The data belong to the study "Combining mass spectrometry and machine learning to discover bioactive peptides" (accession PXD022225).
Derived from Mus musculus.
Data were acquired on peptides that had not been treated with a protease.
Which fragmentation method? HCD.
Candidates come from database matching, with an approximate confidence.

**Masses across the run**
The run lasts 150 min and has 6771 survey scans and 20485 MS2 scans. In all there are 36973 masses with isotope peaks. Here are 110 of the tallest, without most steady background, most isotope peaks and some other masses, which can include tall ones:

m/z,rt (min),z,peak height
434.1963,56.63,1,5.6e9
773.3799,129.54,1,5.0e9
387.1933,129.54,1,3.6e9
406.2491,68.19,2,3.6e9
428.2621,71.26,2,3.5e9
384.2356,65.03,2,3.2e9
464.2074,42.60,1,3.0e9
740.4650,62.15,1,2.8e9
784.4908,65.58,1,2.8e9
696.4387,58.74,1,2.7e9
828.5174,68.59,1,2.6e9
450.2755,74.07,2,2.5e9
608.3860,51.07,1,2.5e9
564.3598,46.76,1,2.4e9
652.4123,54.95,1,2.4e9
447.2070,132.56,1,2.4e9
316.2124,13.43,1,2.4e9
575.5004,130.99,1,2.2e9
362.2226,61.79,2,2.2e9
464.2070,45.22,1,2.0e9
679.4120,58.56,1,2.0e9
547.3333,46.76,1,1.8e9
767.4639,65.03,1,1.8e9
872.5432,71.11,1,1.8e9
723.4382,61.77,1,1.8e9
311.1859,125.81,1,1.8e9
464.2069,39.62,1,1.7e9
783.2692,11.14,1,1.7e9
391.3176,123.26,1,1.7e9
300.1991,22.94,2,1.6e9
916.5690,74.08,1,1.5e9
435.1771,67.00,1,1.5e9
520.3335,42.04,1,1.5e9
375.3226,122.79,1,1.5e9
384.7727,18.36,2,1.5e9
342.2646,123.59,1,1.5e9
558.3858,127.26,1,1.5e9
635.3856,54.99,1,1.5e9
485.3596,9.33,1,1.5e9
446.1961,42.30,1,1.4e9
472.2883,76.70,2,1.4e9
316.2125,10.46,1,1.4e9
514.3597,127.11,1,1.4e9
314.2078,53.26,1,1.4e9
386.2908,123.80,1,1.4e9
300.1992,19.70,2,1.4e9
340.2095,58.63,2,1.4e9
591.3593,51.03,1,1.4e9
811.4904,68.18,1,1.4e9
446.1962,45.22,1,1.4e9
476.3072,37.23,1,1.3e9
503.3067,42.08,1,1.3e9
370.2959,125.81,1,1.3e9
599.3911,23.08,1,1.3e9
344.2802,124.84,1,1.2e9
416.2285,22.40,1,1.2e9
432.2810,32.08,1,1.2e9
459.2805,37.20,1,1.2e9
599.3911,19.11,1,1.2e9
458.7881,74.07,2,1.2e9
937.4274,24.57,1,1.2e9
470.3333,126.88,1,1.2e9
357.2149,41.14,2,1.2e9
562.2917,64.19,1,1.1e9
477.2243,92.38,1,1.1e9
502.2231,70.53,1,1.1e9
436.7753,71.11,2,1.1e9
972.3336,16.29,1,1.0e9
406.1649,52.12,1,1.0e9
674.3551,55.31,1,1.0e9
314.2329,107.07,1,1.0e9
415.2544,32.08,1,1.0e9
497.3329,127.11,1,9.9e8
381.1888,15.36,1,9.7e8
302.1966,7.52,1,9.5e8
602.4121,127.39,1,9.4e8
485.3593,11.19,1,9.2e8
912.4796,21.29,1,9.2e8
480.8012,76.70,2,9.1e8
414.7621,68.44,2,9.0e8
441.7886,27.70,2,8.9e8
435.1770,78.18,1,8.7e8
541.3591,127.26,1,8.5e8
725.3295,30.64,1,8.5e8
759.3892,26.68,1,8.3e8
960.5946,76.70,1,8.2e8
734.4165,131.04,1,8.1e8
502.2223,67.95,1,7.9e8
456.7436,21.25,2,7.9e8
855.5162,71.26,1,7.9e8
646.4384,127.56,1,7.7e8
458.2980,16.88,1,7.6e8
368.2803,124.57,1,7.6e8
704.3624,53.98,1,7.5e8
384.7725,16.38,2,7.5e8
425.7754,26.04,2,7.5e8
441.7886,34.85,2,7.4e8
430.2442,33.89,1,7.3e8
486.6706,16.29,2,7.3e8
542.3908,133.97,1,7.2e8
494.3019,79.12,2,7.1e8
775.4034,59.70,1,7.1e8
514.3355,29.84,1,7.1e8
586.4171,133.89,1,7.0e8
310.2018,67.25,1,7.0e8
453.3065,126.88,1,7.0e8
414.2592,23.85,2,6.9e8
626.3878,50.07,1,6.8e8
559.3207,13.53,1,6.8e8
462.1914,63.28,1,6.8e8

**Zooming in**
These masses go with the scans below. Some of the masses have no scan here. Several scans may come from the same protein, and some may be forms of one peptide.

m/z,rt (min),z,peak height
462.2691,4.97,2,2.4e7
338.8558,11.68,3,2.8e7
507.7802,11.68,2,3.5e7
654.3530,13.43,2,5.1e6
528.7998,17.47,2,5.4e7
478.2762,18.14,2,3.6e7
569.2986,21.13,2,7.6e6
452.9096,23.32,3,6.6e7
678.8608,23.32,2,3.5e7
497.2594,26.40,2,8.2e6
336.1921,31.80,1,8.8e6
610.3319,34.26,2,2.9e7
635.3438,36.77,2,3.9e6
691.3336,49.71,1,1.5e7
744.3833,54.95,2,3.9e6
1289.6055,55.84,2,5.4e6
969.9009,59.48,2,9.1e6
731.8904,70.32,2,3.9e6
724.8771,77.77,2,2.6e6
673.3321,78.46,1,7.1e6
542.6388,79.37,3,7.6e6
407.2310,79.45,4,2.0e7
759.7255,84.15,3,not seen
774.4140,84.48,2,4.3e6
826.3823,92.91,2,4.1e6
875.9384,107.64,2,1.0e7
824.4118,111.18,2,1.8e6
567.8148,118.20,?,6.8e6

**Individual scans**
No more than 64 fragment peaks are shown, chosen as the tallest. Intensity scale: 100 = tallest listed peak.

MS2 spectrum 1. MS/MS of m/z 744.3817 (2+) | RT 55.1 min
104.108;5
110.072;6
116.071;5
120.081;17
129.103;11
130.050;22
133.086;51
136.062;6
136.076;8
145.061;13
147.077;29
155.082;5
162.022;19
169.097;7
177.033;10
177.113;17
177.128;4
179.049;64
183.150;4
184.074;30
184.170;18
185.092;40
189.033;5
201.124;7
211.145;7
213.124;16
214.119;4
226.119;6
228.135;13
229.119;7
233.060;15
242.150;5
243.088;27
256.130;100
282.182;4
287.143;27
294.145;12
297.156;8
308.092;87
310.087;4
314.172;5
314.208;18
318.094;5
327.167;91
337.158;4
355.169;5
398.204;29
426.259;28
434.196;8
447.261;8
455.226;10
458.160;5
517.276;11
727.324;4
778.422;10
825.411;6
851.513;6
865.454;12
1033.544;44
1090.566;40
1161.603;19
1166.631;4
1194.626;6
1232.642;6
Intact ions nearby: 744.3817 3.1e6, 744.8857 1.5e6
Fragment annotation: 147.08 = y1 +Q | 294.15 = y2 +F | 778.42 = y6 | 865.45 = y7 +S | 1033.54 = y9 +PA | 517.28 = y9++ | 1090.57 = y10 +G | 1161.60 = y11 +A | 1232.64 = y12 +A | 185.09 = b2 +(+42.01)-AA | 256.13 = b3 +A | 327.17 = b4 +A | 398.20 = b5 +A | 455.23 = b6 +G | 1194.63 = b13 | 130.05 = y1-NH3 | 228.14 = a3 | 1166.63 = a13 | 155.08 = int GP | 169.10 = int PA | 214.12 = int AAA | 226.12 = int AGP | 297.16 = int AAGP | 120.08 = imm F
Ranked matches:
1. (+42.01)-AAAAAGPASSQRLFQ (0.99)
From: Protein SGT1 homolog (Sugt1, Q9CX34)

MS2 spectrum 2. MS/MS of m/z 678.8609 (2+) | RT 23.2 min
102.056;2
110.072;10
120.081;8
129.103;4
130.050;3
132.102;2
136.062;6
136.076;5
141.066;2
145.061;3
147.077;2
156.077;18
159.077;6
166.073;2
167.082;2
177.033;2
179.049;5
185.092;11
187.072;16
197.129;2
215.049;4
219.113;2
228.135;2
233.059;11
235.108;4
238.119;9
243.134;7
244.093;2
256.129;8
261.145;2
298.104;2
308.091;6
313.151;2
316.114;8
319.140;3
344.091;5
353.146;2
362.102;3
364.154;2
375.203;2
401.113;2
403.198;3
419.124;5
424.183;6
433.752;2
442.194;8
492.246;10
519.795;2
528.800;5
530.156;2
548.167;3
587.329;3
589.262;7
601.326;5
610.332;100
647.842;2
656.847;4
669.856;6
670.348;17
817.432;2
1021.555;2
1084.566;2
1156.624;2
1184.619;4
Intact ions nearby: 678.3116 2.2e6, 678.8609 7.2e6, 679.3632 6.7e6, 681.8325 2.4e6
Fragment annotation: 156.08 = y1 +H | 319.14 = y2 +Y | 817.43 = y7 | 185.09 = b2 +(+42.01)-AA | 256.13 = b3 +A | 313.15 = b4 +G | 433.75 = b9++ | 519.80 = b11++ +AT | 601.33 = b12++ +Y | 1084.57 = y10-NH3 | 167.08 = b2-H2O | 238.12 = b3-H2O | 1021.56 = b11-NH3 | 1184.62 = b12-NH3 | 228.14 = a3 | 669.86 = parent-H2O++ | 670.35 = parent-NH3++ | 110.07 = imm H | 136.08 = imm Y
Ranked matches:
1. (+42.01)-AAAGARGLRATYH (0.99)
From: Mitochondrial pyruvate carrier 2 (Mpc2, Q9D023)

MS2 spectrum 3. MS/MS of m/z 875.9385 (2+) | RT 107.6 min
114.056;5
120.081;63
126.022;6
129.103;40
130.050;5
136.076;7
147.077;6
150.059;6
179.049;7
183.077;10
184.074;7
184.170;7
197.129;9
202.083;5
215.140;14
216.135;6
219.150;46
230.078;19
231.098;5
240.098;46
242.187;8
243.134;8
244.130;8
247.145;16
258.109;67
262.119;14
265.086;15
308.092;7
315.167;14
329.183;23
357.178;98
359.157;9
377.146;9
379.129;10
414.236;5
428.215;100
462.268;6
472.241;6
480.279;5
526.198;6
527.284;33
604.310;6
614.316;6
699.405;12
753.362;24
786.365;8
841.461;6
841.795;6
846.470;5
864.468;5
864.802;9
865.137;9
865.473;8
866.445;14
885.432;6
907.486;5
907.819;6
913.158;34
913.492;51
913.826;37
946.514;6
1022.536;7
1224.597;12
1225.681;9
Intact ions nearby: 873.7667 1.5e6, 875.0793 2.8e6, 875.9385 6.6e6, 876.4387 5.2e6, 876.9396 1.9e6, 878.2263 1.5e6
Fragment annotation: 150.06 = y1 +M | 265.09 = y2 +D | 379.13 = y3 +N | 526.20 = y4 +F | 753.36 = y6 +KV | 866.45 = y7 +I | 1022.54 = y9 +GV | 1224.60 = y11 +SD | 114.06 = b1 +(+42.01)-A | 258.11 = b3 +SG | 357.18 = b4 +V | 428.22 = b5 +A | 527.28 = b6 +V | 614.32 = b7 +S | 786.37 = b9 +DG | 885.43 = b10 +V | 1225.68 = b13 +IKV | 183.08 = b2-H2O | 240.10 = b3-H2O | 329.18 = a4 | 202.08 = int ND-CO | 219.15 = int VF-CO | 230.08 = int ND | 242.19 = int IK | 244.13 = int SGV | 247.15 = int VF | 262.12 = int FN | 315.17 = int SGVA | 359.16 = int VSDG | 377.15 = int FND | 120.08 = imm F
Ranked matches:
1. (+42.01)-ASGVAVSDGVIKVFNDM (0.99)
From: Cofilin-1 (Cfl1, P18760)

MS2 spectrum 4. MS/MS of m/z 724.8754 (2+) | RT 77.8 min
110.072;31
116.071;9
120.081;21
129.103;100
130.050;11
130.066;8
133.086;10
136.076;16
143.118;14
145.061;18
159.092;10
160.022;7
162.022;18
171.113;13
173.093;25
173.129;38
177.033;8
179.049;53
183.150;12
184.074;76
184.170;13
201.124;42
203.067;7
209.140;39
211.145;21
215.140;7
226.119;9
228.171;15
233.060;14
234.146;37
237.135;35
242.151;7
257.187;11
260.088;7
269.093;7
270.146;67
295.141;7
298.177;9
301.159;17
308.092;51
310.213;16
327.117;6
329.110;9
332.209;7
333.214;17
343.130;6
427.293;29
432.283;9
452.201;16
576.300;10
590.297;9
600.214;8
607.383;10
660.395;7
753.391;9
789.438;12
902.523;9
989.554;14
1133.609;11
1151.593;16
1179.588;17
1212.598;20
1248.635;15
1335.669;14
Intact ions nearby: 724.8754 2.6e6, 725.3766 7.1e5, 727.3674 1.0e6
Fragment annotation: 234.15 = y2 +KS | 333.21 = y3 +V | 432.28 = y4 +V | 660.40 = y6 +DL | 789.44 = y7 +E | 902.52 = y8 +L | 989.55 = y9 +S | 1133.61 = y11 +GS | 1248.64 = y12 +D | 1335.67 = y13 +S | 201.12 = b2 +IS | 173.13 = a2
Ranked matches:
1. ISDGSSLEDLVVKS (0.99)
From: Polyadenylate-binding protein-interacting protein 2 (Paip2, Q9D6V8)

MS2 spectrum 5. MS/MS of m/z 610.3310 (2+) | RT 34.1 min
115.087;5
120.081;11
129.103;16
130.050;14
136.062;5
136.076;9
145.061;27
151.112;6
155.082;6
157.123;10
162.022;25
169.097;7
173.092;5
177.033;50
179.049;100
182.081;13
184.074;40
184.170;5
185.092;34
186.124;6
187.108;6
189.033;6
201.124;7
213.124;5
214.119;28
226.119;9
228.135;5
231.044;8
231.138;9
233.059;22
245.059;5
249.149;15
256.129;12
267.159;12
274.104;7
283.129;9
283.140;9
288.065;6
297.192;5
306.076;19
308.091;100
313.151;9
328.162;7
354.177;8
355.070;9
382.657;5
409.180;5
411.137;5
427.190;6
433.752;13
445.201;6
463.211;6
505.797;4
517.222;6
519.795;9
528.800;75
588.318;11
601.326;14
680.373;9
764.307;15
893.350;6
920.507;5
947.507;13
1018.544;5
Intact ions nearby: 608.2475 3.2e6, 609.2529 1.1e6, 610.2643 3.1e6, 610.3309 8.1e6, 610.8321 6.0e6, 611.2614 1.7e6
Compared with scan 2, the neutral mass is about 137.06 Da lighter. The peaks in common include scan 2's b2, b3, b4, b9++ and b11++. Moved by the same mass: that scan's y2 to 182.08 (y1 here), y7 to 680.37 (y6 here).
Fragment annotation: 182.08 = y1 +Y | 283.13 = y2 +T | 680.37 = y6 | 185.09 = b2 +(+42.01)-AA | 256.13 = b3 +A | 313.15 = b4 +G | 433.75 = b9++ | 519.80 = b11++ +AT | 947.51 = y9-NH3 | 1018.54 = y10-NH3 | 920.51 = b10-NH3 | 228.14 = a3 | 601.33 = parent-H2O++ | 136.08 = imm Y
Ranked matches:
1. (+42.01)-AAAGARGLRATY (0.99)
From: Mitochondrial pyruvate carrier 2 (Mpc2, Q9D023)

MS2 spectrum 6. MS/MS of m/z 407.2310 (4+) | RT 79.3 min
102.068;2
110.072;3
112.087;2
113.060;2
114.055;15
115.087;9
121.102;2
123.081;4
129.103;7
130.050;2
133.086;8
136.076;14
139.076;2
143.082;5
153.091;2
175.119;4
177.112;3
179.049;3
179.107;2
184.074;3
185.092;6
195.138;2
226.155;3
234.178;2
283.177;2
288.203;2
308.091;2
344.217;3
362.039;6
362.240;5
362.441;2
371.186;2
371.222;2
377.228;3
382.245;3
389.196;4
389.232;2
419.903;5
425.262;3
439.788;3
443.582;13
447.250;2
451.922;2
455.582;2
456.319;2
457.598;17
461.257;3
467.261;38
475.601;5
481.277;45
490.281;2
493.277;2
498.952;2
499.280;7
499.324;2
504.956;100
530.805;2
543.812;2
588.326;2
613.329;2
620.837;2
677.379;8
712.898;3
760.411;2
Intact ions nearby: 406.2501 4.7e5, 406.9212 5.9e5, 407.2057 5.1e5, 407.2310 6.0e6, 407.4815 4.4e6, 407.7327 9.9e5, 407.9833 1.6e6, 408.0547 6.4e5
Relative to scan 2, this peptide measures about 269.19 Da heavier. Shared peaks include that scan's b2. Moved by the same mass: scan 2's y1 to 425.26 (y3 here), y2 to 588.33 (y4 here).
Fragment annotation: 288.20 = y2 +RL | 425.26 = y3 +H | 588.33 = y4 +Y | 760.41 = y6 +AT | 543.81 = y9++ +GLR | 457.60 = y12+++ +GAR | 481.28 = y13+++ +A | 504.96 = y14+++ +A | 114.06 = b1 +(+42.01)-A | 185.09 = b2 +A | 677.38 = y12-NH3++ | 712.90 = y13-NH3++ | 115.09 = int AA-CO | 143.08 = int AA | 110.07 = imm H | 112.09 = imm R-NH3 | 136.08 = imm Y
Ranked matches:
1. (+42.01)-AAAGARGLRATYHRL (0.99)
From: Mitochondrial pyruvate carrier 2 (Mpc2, Q9D023)

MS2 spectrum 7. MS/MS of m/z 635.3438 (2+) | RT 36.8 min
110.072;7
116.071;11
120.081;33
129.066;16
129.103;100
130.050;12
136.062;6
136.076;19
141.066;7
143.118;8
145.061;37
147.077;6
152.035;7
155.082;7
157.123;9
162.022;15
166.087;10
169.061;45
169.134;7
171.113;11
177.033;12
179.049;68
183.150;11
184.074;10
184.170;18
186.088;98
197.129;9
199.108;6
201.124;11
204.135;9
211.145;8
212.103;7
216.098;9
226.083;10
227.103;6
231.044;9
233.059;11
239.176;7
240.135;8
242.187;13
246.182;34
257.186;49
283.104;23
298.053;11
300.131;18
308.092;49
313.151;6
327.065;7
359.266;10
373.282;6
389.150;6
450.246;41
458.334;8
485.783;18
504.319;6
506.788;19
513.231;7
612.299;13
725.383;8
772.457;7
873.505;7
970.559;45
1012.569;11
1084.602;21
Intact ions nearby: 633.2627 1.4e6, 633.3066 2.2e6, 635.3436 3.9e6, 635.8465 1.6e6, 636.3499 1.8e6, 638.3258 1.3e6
Fragment annotation: 246.18 = y2 +KV | 359.27 = y3 +L | 458.33 = y4 +V | 772.46 = y7 +NAE | 873.51 = y8 +T | 970.56 = y9 +P | 485.78 = y9++ | 1084.60 = y10 +N | 186.09 = b2 +GQ | 300.13 = b3 +N | 169.06 = b2-NH3 | 283.10 = b3-NH3 | 313.15 = int NPT | 513.23 = int PTNAE | 612.30 = int PTNAEV
Ranked matches:
1. GQNPTNAEVLKV (0.99)
From: Myosin light polypeptide 6 (Myl6, Q60605) (or a close relative)

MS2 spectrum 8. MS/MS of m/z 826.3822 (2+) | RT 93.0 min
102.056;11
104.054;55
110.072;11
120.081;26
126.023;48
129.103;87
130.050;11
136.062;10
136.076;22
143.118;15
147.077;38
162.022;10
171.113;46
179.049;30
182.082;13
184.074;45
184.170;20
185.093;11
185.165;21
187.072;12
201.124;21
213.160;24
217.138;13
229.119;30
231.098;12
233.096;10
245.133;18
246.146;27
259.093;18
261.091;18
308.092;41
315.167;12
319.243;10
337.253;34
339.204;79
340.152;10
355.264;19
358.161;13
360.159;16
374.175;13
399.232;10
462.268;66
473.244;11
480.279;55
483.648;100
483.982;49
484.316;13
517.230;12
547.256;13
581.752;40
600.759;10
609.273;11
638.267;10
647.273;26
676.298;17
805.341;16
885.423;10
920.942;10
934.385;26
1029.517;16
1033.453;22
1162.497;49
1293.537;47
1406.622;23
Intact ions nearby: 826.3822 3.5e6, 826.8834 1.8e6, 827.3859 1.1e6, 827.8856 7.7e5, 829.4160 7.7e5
Fragment annotation: 147.08 = y2 +AG | 246.15 = y3 +V | 187.07 = b2 +GE | 315.17 = b3 +K | 547.26 = b5 +MT | 676.30 = b6 +E | 805.34 = b7 +E | 934.39 = b8 +E | 1033.45 = b9 +V | 517.23 = b9++ | 1162.50 = b10 +E | 581.75 = b10++ | 1293.54 = b11 +M | 647.27 = b11++ | 1406.62 = b12 +L | 638.27 = b11-H2O++ | 340.15 = int EEV-H2O | 358.16 = int EEV | 360.16 = int VEM | 374.18 = int EML | 473.24 = int VEML | 102.06 = imm E | 104.05 = imm M
Ranked matches:
1. GEKMTEEEVEMLVAG (0.99)
From: Myosin light polypeptide 6 (Myl6, Q60605)

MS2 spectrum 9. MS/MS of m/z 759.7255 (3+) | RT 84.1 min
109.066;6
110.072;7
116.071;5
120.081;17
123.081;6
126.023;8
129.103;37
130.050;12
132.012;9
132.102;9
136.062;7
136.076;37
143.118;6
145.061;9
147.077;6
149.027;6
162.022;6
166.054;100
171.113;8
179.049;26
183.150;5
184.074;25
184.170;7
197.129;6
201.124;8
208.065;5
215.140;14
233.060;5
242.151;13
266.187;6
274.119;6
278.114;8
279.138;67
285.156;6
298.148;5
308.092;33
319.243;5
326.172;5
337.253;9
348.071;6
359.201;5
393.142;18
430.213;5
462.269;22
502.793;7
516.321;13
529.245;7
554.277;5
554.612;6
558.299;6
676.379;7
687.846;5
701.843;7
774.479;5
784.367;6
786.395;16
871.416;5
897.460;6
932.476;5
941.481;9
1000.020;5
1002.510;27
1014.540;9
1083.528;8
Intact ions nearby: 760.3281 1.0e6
Fragment annotation: 166.05 = y1 +M(+15.99) | 279.14 = y2 +L | 242.15 = b3 +AGL | 786.40 = b8 | 1083.53 = b11 +PAE | 1000.02 = b20++ | 215.14 = y2-CH4SO | 941.48 = b19-H2O++
Ranked matches:
1. AGLADMARPAEKLSTAQSTVLM(+15.99) (0.60)
2. none of these (0.40)
From: Mitochondrial pyruvate carrier 2 (Mpc2, Q9D023), if the peptide is right

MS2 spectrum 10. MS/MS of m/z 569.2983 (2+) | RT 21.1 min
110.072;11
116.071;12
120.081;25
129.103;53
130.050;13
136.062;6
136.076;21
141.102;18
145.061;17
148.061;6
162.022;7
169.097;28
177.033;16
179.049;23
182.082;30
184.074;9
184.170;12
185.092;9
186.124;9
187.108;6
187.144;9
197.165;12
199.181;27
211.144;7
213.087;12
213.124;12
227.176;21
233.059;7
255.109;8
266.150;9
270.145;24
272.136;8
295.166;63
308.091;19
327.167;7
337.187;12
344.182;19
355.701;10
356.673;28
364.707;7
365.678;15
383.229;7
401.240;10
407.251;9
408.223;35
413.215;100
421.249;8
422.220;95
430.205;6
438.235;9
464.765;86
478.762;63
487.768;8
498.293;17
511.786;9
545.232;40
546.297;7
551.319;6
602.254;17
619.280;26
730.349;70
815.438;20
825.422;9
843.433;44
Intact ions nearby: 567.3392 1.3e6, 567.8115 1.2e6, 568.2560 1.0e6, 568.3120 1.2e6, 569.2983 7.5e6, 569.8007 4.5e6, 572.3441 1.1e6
Fragment annotation: 182.08 = y1 +Y | 295.17 = y2 +L | 511.79 = y9++ | 272.14 = b2 +DR | 430.21 = b4 +TG | 545.23 = b5 +D | 602.25 = b6 +G | 730.35 = b7 +K | 365.68 = b7++ | 843.43 = b8 +I | 422.22 = b8++ | 478.76 = b9++ +L | 255.11 = b2-NH3 | 356.67 = b7-H2O++ | 825.42 = b8-H2O | 413.22 = b8-H2O++ | 815.44 = a8 | 186.12 = int GK | 199.18 = int IL-CO | 227.18 = int IL | 136.08 = imm Y
Ranked matches:
1. DRTGDGKILY (0.99)
From: Myosin light polypeptide 6 (Myl6, Q60605)

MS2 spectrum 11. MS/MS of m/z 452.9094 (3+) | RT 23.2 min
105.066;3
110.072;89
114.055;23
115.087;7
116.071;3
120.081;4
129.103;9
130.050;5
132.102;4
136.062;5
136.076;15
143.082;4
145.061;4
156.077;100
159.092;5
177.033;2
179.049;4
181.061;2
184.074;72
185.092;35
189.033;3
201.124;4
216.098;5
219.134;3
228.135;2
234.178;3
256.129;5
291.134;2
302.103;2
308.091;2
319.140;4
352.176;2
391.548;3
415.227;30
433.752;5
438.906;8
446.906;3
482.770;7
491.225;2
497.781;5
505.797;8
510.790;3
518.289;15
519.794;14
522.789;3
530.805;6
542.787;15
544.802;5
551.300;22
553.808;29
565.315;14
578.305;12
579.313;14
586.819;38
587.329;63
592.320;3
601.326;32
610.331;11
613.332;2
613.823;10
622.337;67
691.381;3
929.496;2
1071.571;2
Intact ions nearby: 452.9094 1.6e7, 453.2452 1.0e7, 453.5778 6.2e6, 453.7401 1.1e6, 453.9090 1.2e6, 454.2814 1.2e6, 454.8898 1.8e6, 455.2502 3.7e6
Same neutral mass as scan 2, in a different charge state and at about the same time. Recurring here: scan 2's b2, b3, b9++, b11++, b12++, y1 and y2.
Fragment annotation: 156.08 = y1 +H | 319.14 = y2 +Y | 491.23 = y4 +AT | 522.79 = y9++ | 551.30 = y10++ +G | 586.82 = y11++ +A | 391.55 = y11+++ | 622.34 = y12++ +A | 415.23 = y12+++ | 114.06 = b1 +(+42.01)-A | 185.09 = b2 +A | 256.13 = b3 +A | 433.75 = b9++ | 519.79 = b11++ +AT | 601.33 = b12++ +Y | 542.79 = y10-NH3++ | 578.31 = y11-NH3++ | 613.33 = y12-H2O++ | 613.82 = y12-NH3++ | 510.79 = b11-H2O++ | 592.32 = b12-H2O++ | 228.14 = a3 | 446.91 = parent-H2O+++ | 115.09 = int AA-CO | 143.08 = int AA | 110.07 = imm H | 136.08 = imm Y
Ranked matches:
1. (+42.01)-AAAGARGLRATYH (0.99)
From: Mitochondrial pyruvate carrier 2 (Mpc2, Q9D023)

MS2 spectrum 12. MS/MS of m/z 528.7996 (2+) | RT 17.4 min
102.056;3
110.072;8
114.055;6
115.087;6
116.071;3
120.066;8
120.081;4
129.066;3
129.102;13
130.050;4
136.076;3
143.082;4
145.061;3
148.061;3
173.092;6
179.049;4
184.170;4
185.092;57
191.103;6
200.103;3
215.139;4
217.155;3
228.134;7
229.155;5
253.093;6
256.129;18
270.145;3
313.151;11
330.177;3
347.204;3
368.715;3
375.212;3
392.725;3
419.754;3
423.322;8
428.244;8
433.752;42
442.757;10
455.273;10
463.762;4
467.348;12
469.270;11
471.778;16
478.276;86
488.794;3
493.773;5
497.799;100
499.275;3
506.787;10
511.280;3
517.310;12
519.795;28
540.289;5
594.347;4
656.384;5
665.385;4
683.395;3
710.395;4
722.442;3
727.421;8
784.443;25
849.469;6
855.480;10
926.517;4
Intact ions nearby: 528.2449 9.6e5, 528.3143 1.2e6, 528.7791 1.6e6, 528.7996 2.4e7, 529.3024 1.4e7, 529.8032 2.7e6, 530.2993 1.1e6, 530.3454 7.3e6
Against scan 5, the neutral mass is about 163.06 Da lighter. The peaks in common include scan 5's b2, b3, b4 and b9++. Shifted by that mass: scan 5's y2 to 120.07 (y1 here), y6 to 517.31 (y5 here).
Fragment annotation: 120.07 = y1 +T | 191.10 = y2 +A | 347.20 = y3 +R | 517.31 = y5 +GL | 114.06 = b1 +(+42.01)-A | 185.09 = b2 +A | 256.13 = b3 +A | 313.15 = b4 +G | 540.29 = b6 +AR | 710.40 = b8 +GL | 433.75 = b9++ +R | 469.27 = b10++ +A | 102.06 = y1-H2O | 173.09 = y2-H2O | 330.18 = y3-NH3 | 656.38 = y6-NH3 | 727.42 = y7-NH3 | 784.44 = y8-NH3 | 392.73 = y8-NH3++ | 855.48 = y9-NH3 | 428.24 = y9-NH3++ | 926.52 = y10-NH3 | 463.76 = y10-NH3++ | 849.47 = b9-NH3 | 228.13 = a3 | 519.80 = parent-H2O++ | 115.09 = int AA-CO | 129.07 = int AG | 143.08 = int AA | 200.10 = int AAG
Ranked matches:
1. (+42.01)-AAAGARGLRAT (0.99)
From: Mitochondrial pyruvate carrier 2 (Mpc2, Q9D023)

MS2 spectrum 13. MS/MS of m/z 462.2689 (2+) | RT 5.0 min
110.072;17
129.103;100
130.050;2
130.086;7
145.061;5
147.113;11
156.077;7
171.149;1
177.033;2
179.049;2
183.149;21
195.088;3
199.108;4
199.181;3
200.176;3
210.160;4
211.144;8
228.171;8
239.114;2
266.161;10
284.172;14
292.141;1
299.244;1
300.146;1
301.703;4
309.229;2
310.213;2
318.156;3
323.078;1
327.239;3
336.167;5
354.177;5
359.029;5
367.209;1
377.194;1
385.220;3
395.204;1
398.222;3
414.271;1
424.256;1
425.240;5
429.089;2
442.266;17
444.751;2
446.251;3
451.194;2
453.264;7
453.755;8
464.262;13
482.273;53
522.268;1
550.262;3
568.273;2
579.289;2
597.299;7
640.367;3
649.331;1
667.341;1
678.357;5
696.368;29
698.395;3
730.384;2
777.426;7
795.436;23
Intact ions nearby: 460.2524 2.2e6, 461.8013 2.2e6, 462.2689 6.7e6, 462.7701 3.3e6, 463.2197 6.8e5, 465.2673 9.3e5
Fragment annotation: 147.11 = y1 +K | 284.17 = y2 +H | 385.22 = y3 +T | 482.27 = y4 +P | 597.30 = y5 +D | 696.37 = y6 +V | 795.44 = y7 +V | 398.22 = y7++ | 228.17 = b2 +KV | 327.24 = b3 +V | 442.27 = b4 +D | 640.37 = b6 +PT | 777.43 = b7 +H | 129.10 = y1-H2O | 130.09 = y1-NH3 | 266.16 = y2-H2O | 367.21 = y3-H2O | 464.26 = y4-H2O | 579.29 = y5-H2O | 678.36 = y6-H2O | 210.16 = b2-H2O | 211.14 = b2-NH3 | 309.23 = b3-H2O | 310.21 = b3-NH3 | 424.26 = b4-H2O | 425.24 = b4-NH3 | 200.18 = a2 | 299.24 = a3 | 414.27 = a4 | 453.26 = parent-H2O++ | 453.76 = parent-NH3++ | 199.11 = int PT | 239.11 = int TH | 318.16 = int PTH-H2O | 336.17 = int PTH | 451.19 = int DPTH | 110.07 = imm H
Ranked matches:
1. KVVDPTHK (0.99)
From: Alpha-1-antitrypsin 1-5 (Serpina1e, Q00898) (or a close relative)

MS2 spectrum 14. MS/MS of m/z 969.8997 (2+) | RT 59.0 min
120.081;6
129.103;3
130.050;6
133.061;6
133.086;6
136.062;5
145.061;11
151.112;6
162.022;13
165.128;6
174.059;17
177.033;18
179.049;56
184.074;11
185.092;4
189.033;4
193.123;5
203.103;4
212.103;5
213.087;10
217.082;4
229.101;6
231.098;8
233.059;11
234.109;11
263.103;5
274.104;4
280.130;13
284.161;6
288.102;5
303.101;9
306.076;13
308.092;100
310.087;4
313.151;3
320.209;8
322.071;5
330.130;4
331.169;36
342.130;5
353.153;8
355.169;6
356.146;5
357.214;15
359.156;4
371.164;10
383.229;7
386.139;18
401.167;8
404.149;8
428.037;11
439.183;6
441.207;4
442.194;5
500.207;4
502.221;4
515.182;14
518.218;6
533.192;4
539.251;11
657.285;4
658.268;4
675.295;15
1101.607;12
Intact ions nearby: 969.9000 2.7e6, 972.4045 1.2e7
Fragment annotation: 133.06 = y1 +N | 234.11 = y2 +T | 675.30 = y6 | 174.06 = b1 +(+42.01)-M | 303.10 = b2 +E | 404.15 = b3 +T | 533.19 = b4 +E | 217.08 = y2-NH3 | 657.29 = y6-H2O | 658.27 = y6-NH3 | 386.14 = b3-H2O | 515.18 = b4-H2O | 120.08 = imm F
Ranked matches:
1. (+42.01)-METEQPEETFPNTETN (0.90)
From: Heterogeneous nuclear ribonucleoprotein K (Hnrnpk, P61979)

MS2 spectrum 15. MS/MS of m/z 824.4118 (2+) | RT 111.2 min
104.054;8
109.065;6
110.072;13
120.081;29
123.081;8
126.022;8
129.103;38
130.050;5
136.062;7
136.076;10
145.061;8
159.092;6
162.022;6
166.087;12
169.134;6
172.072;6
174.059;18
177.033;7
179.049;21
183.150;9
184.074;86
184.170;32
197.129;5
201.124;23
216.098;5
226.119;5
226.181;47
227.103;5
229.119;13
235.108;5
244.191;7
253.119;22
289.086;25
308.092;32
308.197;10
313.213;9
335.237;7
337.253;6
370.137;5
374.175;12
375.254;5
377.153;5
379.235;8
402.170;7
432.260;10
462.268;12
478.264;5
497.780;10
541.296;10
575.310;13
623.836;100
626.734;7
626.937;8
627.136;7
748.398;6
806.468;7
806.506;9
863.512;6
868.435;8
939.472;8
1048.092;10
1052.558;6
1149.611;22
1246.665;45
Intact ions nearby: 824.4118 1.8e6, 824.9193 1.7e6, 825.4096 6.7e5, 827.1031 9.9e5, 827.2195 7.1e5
Fragment annotation: 166.09 = y1 +F | 253.12 = y2 +S | 868.44 = y8 | 939.47 = y9 +A | 1052.56 = y10 +L | 1149.61 = y11 +P | 575.31 = y11++ | 1246.67 = y12 +P | 623.84 = y12++ | 174.06 = b1 +(+42.01)-M | 289.09 = b2 +D | 402.17 = b3 +I | 235.11 = y2-H2O | 374.18 = a3 | 308.20 = int IPP | 379.24 = int PPLA | 104.05 = imm M | 120.08 = imm F
Ranked matches:
1. (+42.01)-MDIPPLAGRTVAMSF (0.90)
From: Transmembrane 6 superfamily member 2 (Tm6sf2, Q8R1J1)

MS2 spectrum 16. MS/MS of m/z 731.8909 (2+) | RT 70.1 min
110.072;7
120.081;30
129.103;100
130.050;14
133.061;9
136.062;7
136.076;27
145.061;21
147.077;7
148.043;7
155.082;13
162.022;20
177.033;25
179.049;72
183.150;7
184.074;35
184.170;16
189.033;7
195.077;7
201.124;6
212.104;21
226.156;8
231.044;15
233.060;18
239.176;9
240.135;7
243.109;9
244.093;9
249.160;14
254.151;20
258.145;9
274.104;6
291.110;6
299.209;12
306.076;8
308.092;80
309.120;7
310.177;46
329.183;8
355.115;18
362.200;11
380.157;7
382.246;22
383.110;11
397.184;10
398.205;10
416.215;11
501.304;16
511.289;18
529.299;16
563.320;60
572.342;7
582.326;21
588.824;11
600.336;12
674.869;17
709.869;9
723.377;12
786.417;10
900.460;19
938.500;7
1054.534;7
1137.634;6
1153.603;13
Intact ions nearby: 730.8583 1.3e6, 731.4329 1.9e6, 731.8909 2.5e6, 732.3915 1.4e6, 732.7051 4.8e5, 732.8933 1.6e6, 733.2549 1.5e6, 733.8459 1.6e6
Fragment annotation: 310.18 = y2 +KY | 563.32 = y5 +PGV | 938.50 = y8 +EFV | 1137.63 = y10 +AK | 674.87 = y12++ +PN | 212.10 = b2 +NP | 397.18 = b4 +NA | 900.46 = b8 | 1054.53 = b10 +PG | 1153.60 = b11 +V | 195.08 = b2-NH3 | 309.12 = b3-NH3 | 380.16 = b4-NH3 | 723.38 = parent-NH3++ | 254.15 = int VPG | 329.18 = int AKE | 382.25 = int PGVK | 120.08 = imm F | 136.08 = imm Y
Ranked matches:
1. NPNAKEFVPGVKY (0.99)
From: Polyadenylate-binding protein-interacting protein 2 (Paip2, Q9D6V8)

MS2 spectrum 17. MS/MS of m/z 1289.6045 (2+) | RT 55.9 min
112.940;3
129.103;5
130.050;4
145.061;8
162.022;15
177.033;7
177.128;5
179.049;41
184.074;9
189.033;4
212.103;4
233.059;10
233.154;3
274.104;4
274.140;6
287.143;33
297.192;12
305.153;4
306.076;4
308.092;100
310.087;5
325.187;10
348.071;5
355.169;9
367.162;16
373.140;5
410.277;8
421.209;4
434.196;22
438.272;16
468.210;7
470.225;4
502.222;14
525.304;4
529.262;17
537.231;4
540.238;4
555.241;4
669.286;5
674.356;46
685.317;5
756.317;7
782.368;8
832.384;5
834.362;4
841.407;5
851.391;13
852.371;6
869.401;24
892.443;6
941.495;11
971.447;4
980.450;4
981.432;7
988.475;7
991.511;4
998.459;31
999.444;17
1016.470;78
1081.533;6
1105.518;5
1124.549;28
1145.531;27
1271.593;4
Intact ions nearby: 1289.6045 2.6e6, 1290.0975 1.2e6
Fragment annotation: nothing assigned
Ranked matches: none found

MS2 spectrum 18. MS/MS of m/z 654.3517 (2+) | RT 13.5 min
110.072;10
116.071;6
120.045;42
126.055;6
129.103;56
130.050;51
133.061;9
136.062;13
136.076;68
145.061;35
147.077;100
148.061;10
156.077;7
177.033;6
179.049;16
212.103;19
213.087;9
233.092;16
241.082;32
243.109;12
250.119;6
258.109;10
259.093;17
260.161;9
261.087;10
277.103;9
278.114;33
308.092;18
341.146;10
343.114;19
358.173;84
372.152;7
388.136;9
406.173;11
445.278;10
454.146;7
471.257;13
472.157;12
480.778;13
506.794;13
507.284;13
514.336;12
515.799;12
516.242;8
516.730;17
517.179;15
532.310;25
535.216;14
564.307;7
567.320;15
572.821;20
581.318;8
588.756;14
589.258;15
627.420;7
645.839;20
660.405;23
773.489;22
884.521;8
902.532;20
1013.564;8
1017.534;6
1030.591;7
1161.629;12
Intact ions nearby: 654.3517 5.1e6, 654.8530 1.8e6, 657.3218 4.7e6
Fragment annotation: 147.08 = y1 +Q | 260.16 = y2 +I | 445.28 = y4 +KG | 532.31 = y5 +S | 660.41 = y6 +K | 773.49 = y7 +L | 902.53 = y8 +E | 1030.59 = y9 +Q | 515.80 = y9++ | 572.82 = y10++ +N | 278.11 = b2 +YN | 406.17 = b3 +Q | 535.22 = b4 +E | 1161.63 = b10 | 581.32 = b10++ | 130.05 = y1-NH3 | 884.52 = y8-H2O | 1013.56 = y9-NH3 | 506.79 = y9-H2O++ | 507.28 = y9-NH3++ | 564.31 = y10-NH3++ | 261.09 = b2-NH3 | 250.12 = a2 | 645.84 = parent-NH3++ | 243.11 = int NQ | 258.11 = int QE | 372.15 = int NQE | 136.08 = imm Y
Ranked matches:
1. YNQELKSKGIQ (0.99)
From: Mitochondrial pyruvate carrier 2 (Mpc2, Q9D023)

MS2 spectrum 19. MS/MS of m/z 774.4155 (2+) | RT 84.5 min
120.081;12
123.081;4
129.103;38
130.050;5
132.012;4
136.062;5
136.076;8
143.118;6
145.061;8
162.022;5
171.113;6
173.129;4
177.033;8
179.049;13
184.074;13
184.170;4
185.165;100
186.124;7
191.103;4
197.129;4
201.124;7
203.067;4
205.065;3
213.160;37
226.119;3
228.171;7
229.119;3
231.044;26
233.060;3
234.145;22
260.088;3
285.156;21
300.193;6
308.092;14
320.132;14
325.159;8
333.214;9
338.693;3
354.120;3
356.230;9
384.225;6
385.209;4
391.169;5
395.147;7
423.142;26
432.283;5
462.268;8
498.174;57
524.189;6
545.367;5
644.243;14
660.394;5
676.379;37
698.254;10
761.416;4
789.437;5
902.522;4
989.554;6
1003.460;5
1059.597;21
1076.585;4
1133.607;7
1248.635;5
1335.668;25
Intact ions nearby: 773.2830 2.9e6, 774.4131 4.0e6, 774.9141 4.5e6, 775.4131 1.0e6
Compared with scan 4, the neutral mass is about 99.08 Da heavier. The peaks in common include scan 4's y4, y6, y7, y8, y9, y11, y12 and y13.
Fragment annotation: 234.15 = y2 +KS | 333.21 = y3 +V | 432.28 = y4 +V | 545.37 = y5 +L | 660.39 = y6 +D | 789.44 = y7 +E | 902.52 = y8 +L | 989.55 = y9 +S | 1076.59 = y10 +S | 1133.61 = y11 +G | 1248.64 = y12 +D | 1335.67 = y13 +S | 213.16 = b2 +VI | 300.19 = b3 +S | 1003.46 = b10 | 185.17 = a2 | 260.09 = int SDG
Ranked matches:
1. VISDGSSLEDLVVKS (0.99)
From: Polyadenylate-binding protein-interacting protein 2 (Paip2, Q9D6V8)

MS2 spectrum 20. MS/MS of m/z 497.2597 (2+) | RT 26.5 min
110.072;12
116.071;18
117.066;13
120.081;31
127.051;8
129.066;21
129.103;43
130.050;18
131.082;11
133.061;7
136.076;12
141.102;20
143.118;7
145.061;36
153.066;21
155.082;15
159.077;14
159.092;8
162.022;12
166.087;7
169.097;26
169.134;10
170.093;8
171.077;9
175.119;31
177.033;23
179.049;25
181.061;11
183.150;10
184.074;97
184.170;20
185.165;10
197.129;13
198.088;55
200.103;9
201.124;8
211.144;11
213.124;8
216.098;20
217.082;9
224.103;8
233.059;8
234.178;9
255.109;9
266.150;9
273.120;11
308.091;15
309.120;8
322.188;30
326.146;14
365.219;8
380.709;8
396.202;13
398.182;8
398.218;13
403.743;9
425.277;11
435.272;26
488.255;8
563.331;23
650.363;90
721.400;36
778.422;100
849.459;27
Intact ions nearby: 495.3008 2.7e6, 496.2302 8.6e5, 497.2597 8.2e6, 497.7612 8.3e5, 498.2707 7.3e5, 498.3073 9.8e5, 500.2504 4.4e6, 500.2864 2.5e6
Fragment annotation: 175.12 = y1 +R | 322.19 = y2 +F | 435.27 = y3 +L | 563.33 = y4 +Q | 650.36 = y5 +S | 721.40 = y6 +A | 778.42 = y7 +G | 849.46 = y8 +A | 145.06 = b2 +GS | 216.10 = b3 +A | 273.12 = b4 +G | 380.71 = y7-H2O++ | 127.05 = b2-H2O | 198.09 = b3-H2O | 255.11 = b4-H2O | 326.15 = b5-H2O | 117.07 = a2 | 488.26 = parent-H2O++ | 129.07 = int AG | 131.08 = int SA-CO | 159.08 = int SA | 200.10 = int AGA | 120.08 = imm F
Ranked matches:
1. GSAGASQLFR (0.99)
From: Mitochondrial pyruvate carrier 2 (Mpc2, Q9D023)

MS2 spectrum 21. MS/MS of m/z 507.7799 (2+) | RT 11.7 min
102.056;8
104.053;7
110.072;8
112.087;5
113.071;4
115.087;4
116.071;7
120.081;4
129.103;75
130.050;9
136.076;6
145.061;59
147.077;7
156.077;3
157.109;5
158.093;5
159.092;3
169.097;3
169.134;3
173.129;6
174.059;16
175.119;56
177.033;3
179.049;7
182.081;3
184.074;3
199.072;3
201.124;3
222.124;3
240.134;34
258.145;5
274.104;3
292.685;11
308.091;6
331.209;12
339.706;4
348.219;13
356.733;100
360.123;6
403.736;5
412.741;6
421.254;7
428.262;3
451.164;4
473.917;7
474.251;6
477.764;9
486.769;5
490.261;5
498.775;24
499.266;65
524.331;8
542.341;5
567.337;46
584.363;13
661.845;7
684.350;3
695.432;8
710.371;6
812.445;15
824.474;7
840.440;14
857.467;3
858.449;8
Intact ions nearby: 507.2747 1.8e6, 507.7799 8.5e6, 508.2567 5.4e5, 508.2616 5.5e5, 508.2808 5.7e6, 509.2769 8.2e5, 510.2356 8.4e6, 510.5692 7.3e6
Fragment annotation: 175.12 = y1 +R | 331.21 = y3 +GV | 584.36 = y5 +PR | 292.69 = y5++ | 356.73 = y6++ +K | 421.25 = y7++ +E | 174.06 = b1 +(+42.01)-M | 684.35 = b5 | 840.44 = b7 +GV | 157.11 = y1-H2O | 158.09 = y1-NH3 | 567.34 = y5-NH3 | 695.43 = y6-NH3 | 348.22 = y6-NH3++ | 824.47 = y7-NH3 | 412.74 = y7-NH3++ | 812.45 = a7 | 498.78 = parent-H2O++ | 499.27 = parent-NH3++ | 240.13 = int EK-H2O | 258.15 = int EK | 102.06 = imm E | 104.05 = imm M | 112.09 = imm R-NH3
Ranked matches:
1. (+42.01)-MEKPRGVR (0.99)
From: GTP cyclohydrolase 1 (Gch1, Q05915)

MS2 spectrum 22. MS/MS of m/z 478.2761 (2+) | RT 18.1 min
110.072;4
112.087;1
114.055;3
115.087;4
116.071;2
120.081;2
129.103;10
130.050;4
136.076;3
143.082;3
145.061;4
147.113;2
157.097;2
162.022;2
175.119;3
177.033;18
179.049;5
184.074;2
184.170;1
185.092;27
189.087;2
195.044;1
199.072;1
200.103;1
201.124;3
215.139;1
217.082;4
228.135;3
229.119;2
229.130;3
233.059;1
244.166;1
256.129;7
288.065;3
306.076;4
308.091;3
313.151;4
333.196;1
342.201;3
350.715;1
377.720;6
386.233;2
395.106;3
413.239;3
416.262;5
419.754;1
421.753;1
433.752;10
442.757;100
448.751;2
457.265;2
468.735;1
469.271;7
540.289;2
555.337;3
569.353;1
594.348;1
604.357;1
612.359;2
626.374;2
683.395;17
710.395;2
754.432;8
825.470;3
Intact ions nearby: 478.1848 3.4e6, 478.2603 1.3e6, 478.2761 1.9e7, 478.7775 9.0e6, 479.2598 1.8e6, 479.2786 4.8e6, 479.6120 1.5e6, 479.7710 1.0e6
Against scan 12, the neutral mass is about 101.05 Da lighter. The peaks in common include scan 12's b1, b2, b3, b4, b6, b8 and b9++. Shifted by that mass: that scan's y5 to 416.26 (y4 here).
Fragment annotation: 416.26 = y4 | 350.72 = y7++ +GAR | 386.23 = y8++ +A | 421.75 = y9++ +A | 114.06 = b1 +(+42.01)-A | 185.09 = b2 +A | 256.13 = b3 +A | 313.15 = b4 +G | 540.29 = b6 +AR | 710.40 = b8 +GL | 433.75 = b9++ +R | 229.13 = y2-NH3 | 555.34 = y5-NH3 | 626.37 = y6-NH3 | 683.40 = y7-NH3 | 342.20 = y7-NH3++ | 754.43 = y8-NH3 | 377.72 = y8-NH3++ | 825.47 = y9-NH3 | 413.24 = y9-NH3++ | 157.10 = a2 | 228.14 = a3 | 469.27 = parent-H2O++ | 200.10 = int AAG | 112.09 = imm R-NH3
Ranked matches:
1. (+42.01)-AAAGARGLRA (0.99)
From: Mitochondrial pyruvate carrier 2 (Mpc2, Q9D023)

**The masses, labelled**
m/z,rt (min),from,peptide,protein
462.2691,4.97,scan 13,KVVDPTHK,Serpina1e (or a close relative)
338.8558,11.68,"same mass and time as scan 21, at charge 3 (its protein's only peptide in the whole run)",(+42.01)-MEKPRGVR,Gch1 (rests on one peptide)
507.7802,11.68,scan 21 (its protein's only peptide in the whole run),(+42.01)-MEKPRGVR,Gch1 (rests on one peptide)
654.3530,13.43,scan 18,YNQELKSKGIQ,Mpc2
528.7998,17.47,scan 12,(+42.01)-AAAGARGLRAT,Mpc2
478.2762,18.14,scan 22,(+42.01)-AAAGARGLRA,Mpc2
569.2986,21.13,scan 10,DRTGDGKILY,Myl6
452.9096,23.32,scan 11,(+42.01)-AAAGARGLRATYH,Mpc2
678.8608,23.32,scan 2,(+42.01)-AAAGARGLRATYH,Mpc2
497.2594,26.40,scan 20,GSAGASQLFR,Mpc2
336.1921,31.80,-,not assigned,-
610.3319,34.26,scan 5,(+42.01)-AAAGARGLRATY,Mpc2
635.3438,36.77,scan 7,GQNPTNAEVLKV,Myl6 (or a close relative)
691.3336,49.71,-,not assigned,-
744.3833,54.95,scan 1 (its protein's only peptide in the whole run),(+42.01)-AAAAAGPASSQRLFQ,Sugt1 (rests on one peptide)
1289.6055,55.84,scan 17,not assigned,-
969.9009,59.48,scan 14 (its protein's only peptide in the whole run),(+42.01)-METEQPEETFPNTETN,Hnrnpk (rests on one peptide)
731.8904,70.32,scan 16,NPNAKEFVPGVKY,Paip2
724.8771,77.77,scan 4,ISDGSSLEDLVVKS,Paip2
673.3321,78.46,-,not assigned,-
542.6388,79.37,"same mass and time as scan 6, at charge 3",(+42.01)-AAAGARGLRATYHRL,Mpc2
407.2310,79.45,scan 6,(+42.01)-AAAGARGLRATYHRL,Mpc2
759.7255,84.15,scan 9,AGLADMARPAEKLSTAQSTVLM(+15.99) (uncertain),"Mpc2, if the peptide is right"
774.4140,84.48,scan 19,VISDGSSLEDLVVKS,Paip2
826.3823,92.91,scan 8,GEKMTEEEVEMLVAG,Myl6
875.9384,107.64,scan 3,(+42.01)-ASGVAVSDGVIKVFNDM,Cfl1
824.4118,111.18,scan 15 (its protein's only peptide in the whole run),(+42.01)-MDIPPLAGRTVAMSF,Tm6sf2 (rests on one peptide)
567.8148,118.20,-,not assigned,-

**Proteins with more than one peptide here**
- Scans 2, 5, 6, 11, 12, 18, 20 and 22: 7 peptides of Mitochondrial pyruvate carrier 2 (Mpc2, Q9D023). These scans cover residues 2-16, 104-113 and 117-127 of its 127 residues. Scan 9 may belong here too.
- Scans 4, 16 and 19: 3 peptides of Polyadenylate-binding protein-interacting protein 2 (Paip2, Q9D6V8). These scans cover residues 95-109 and 112-124 of its 124 residues.
- Scans 7, 8 and 10: 3 peptides of Myosin light polypeptide 6 (Myl6, Q60605). These scans cover residues 20-29, 40-51 and 117-131 of its 151 residues. 1 of the peptides could also come from a close relative.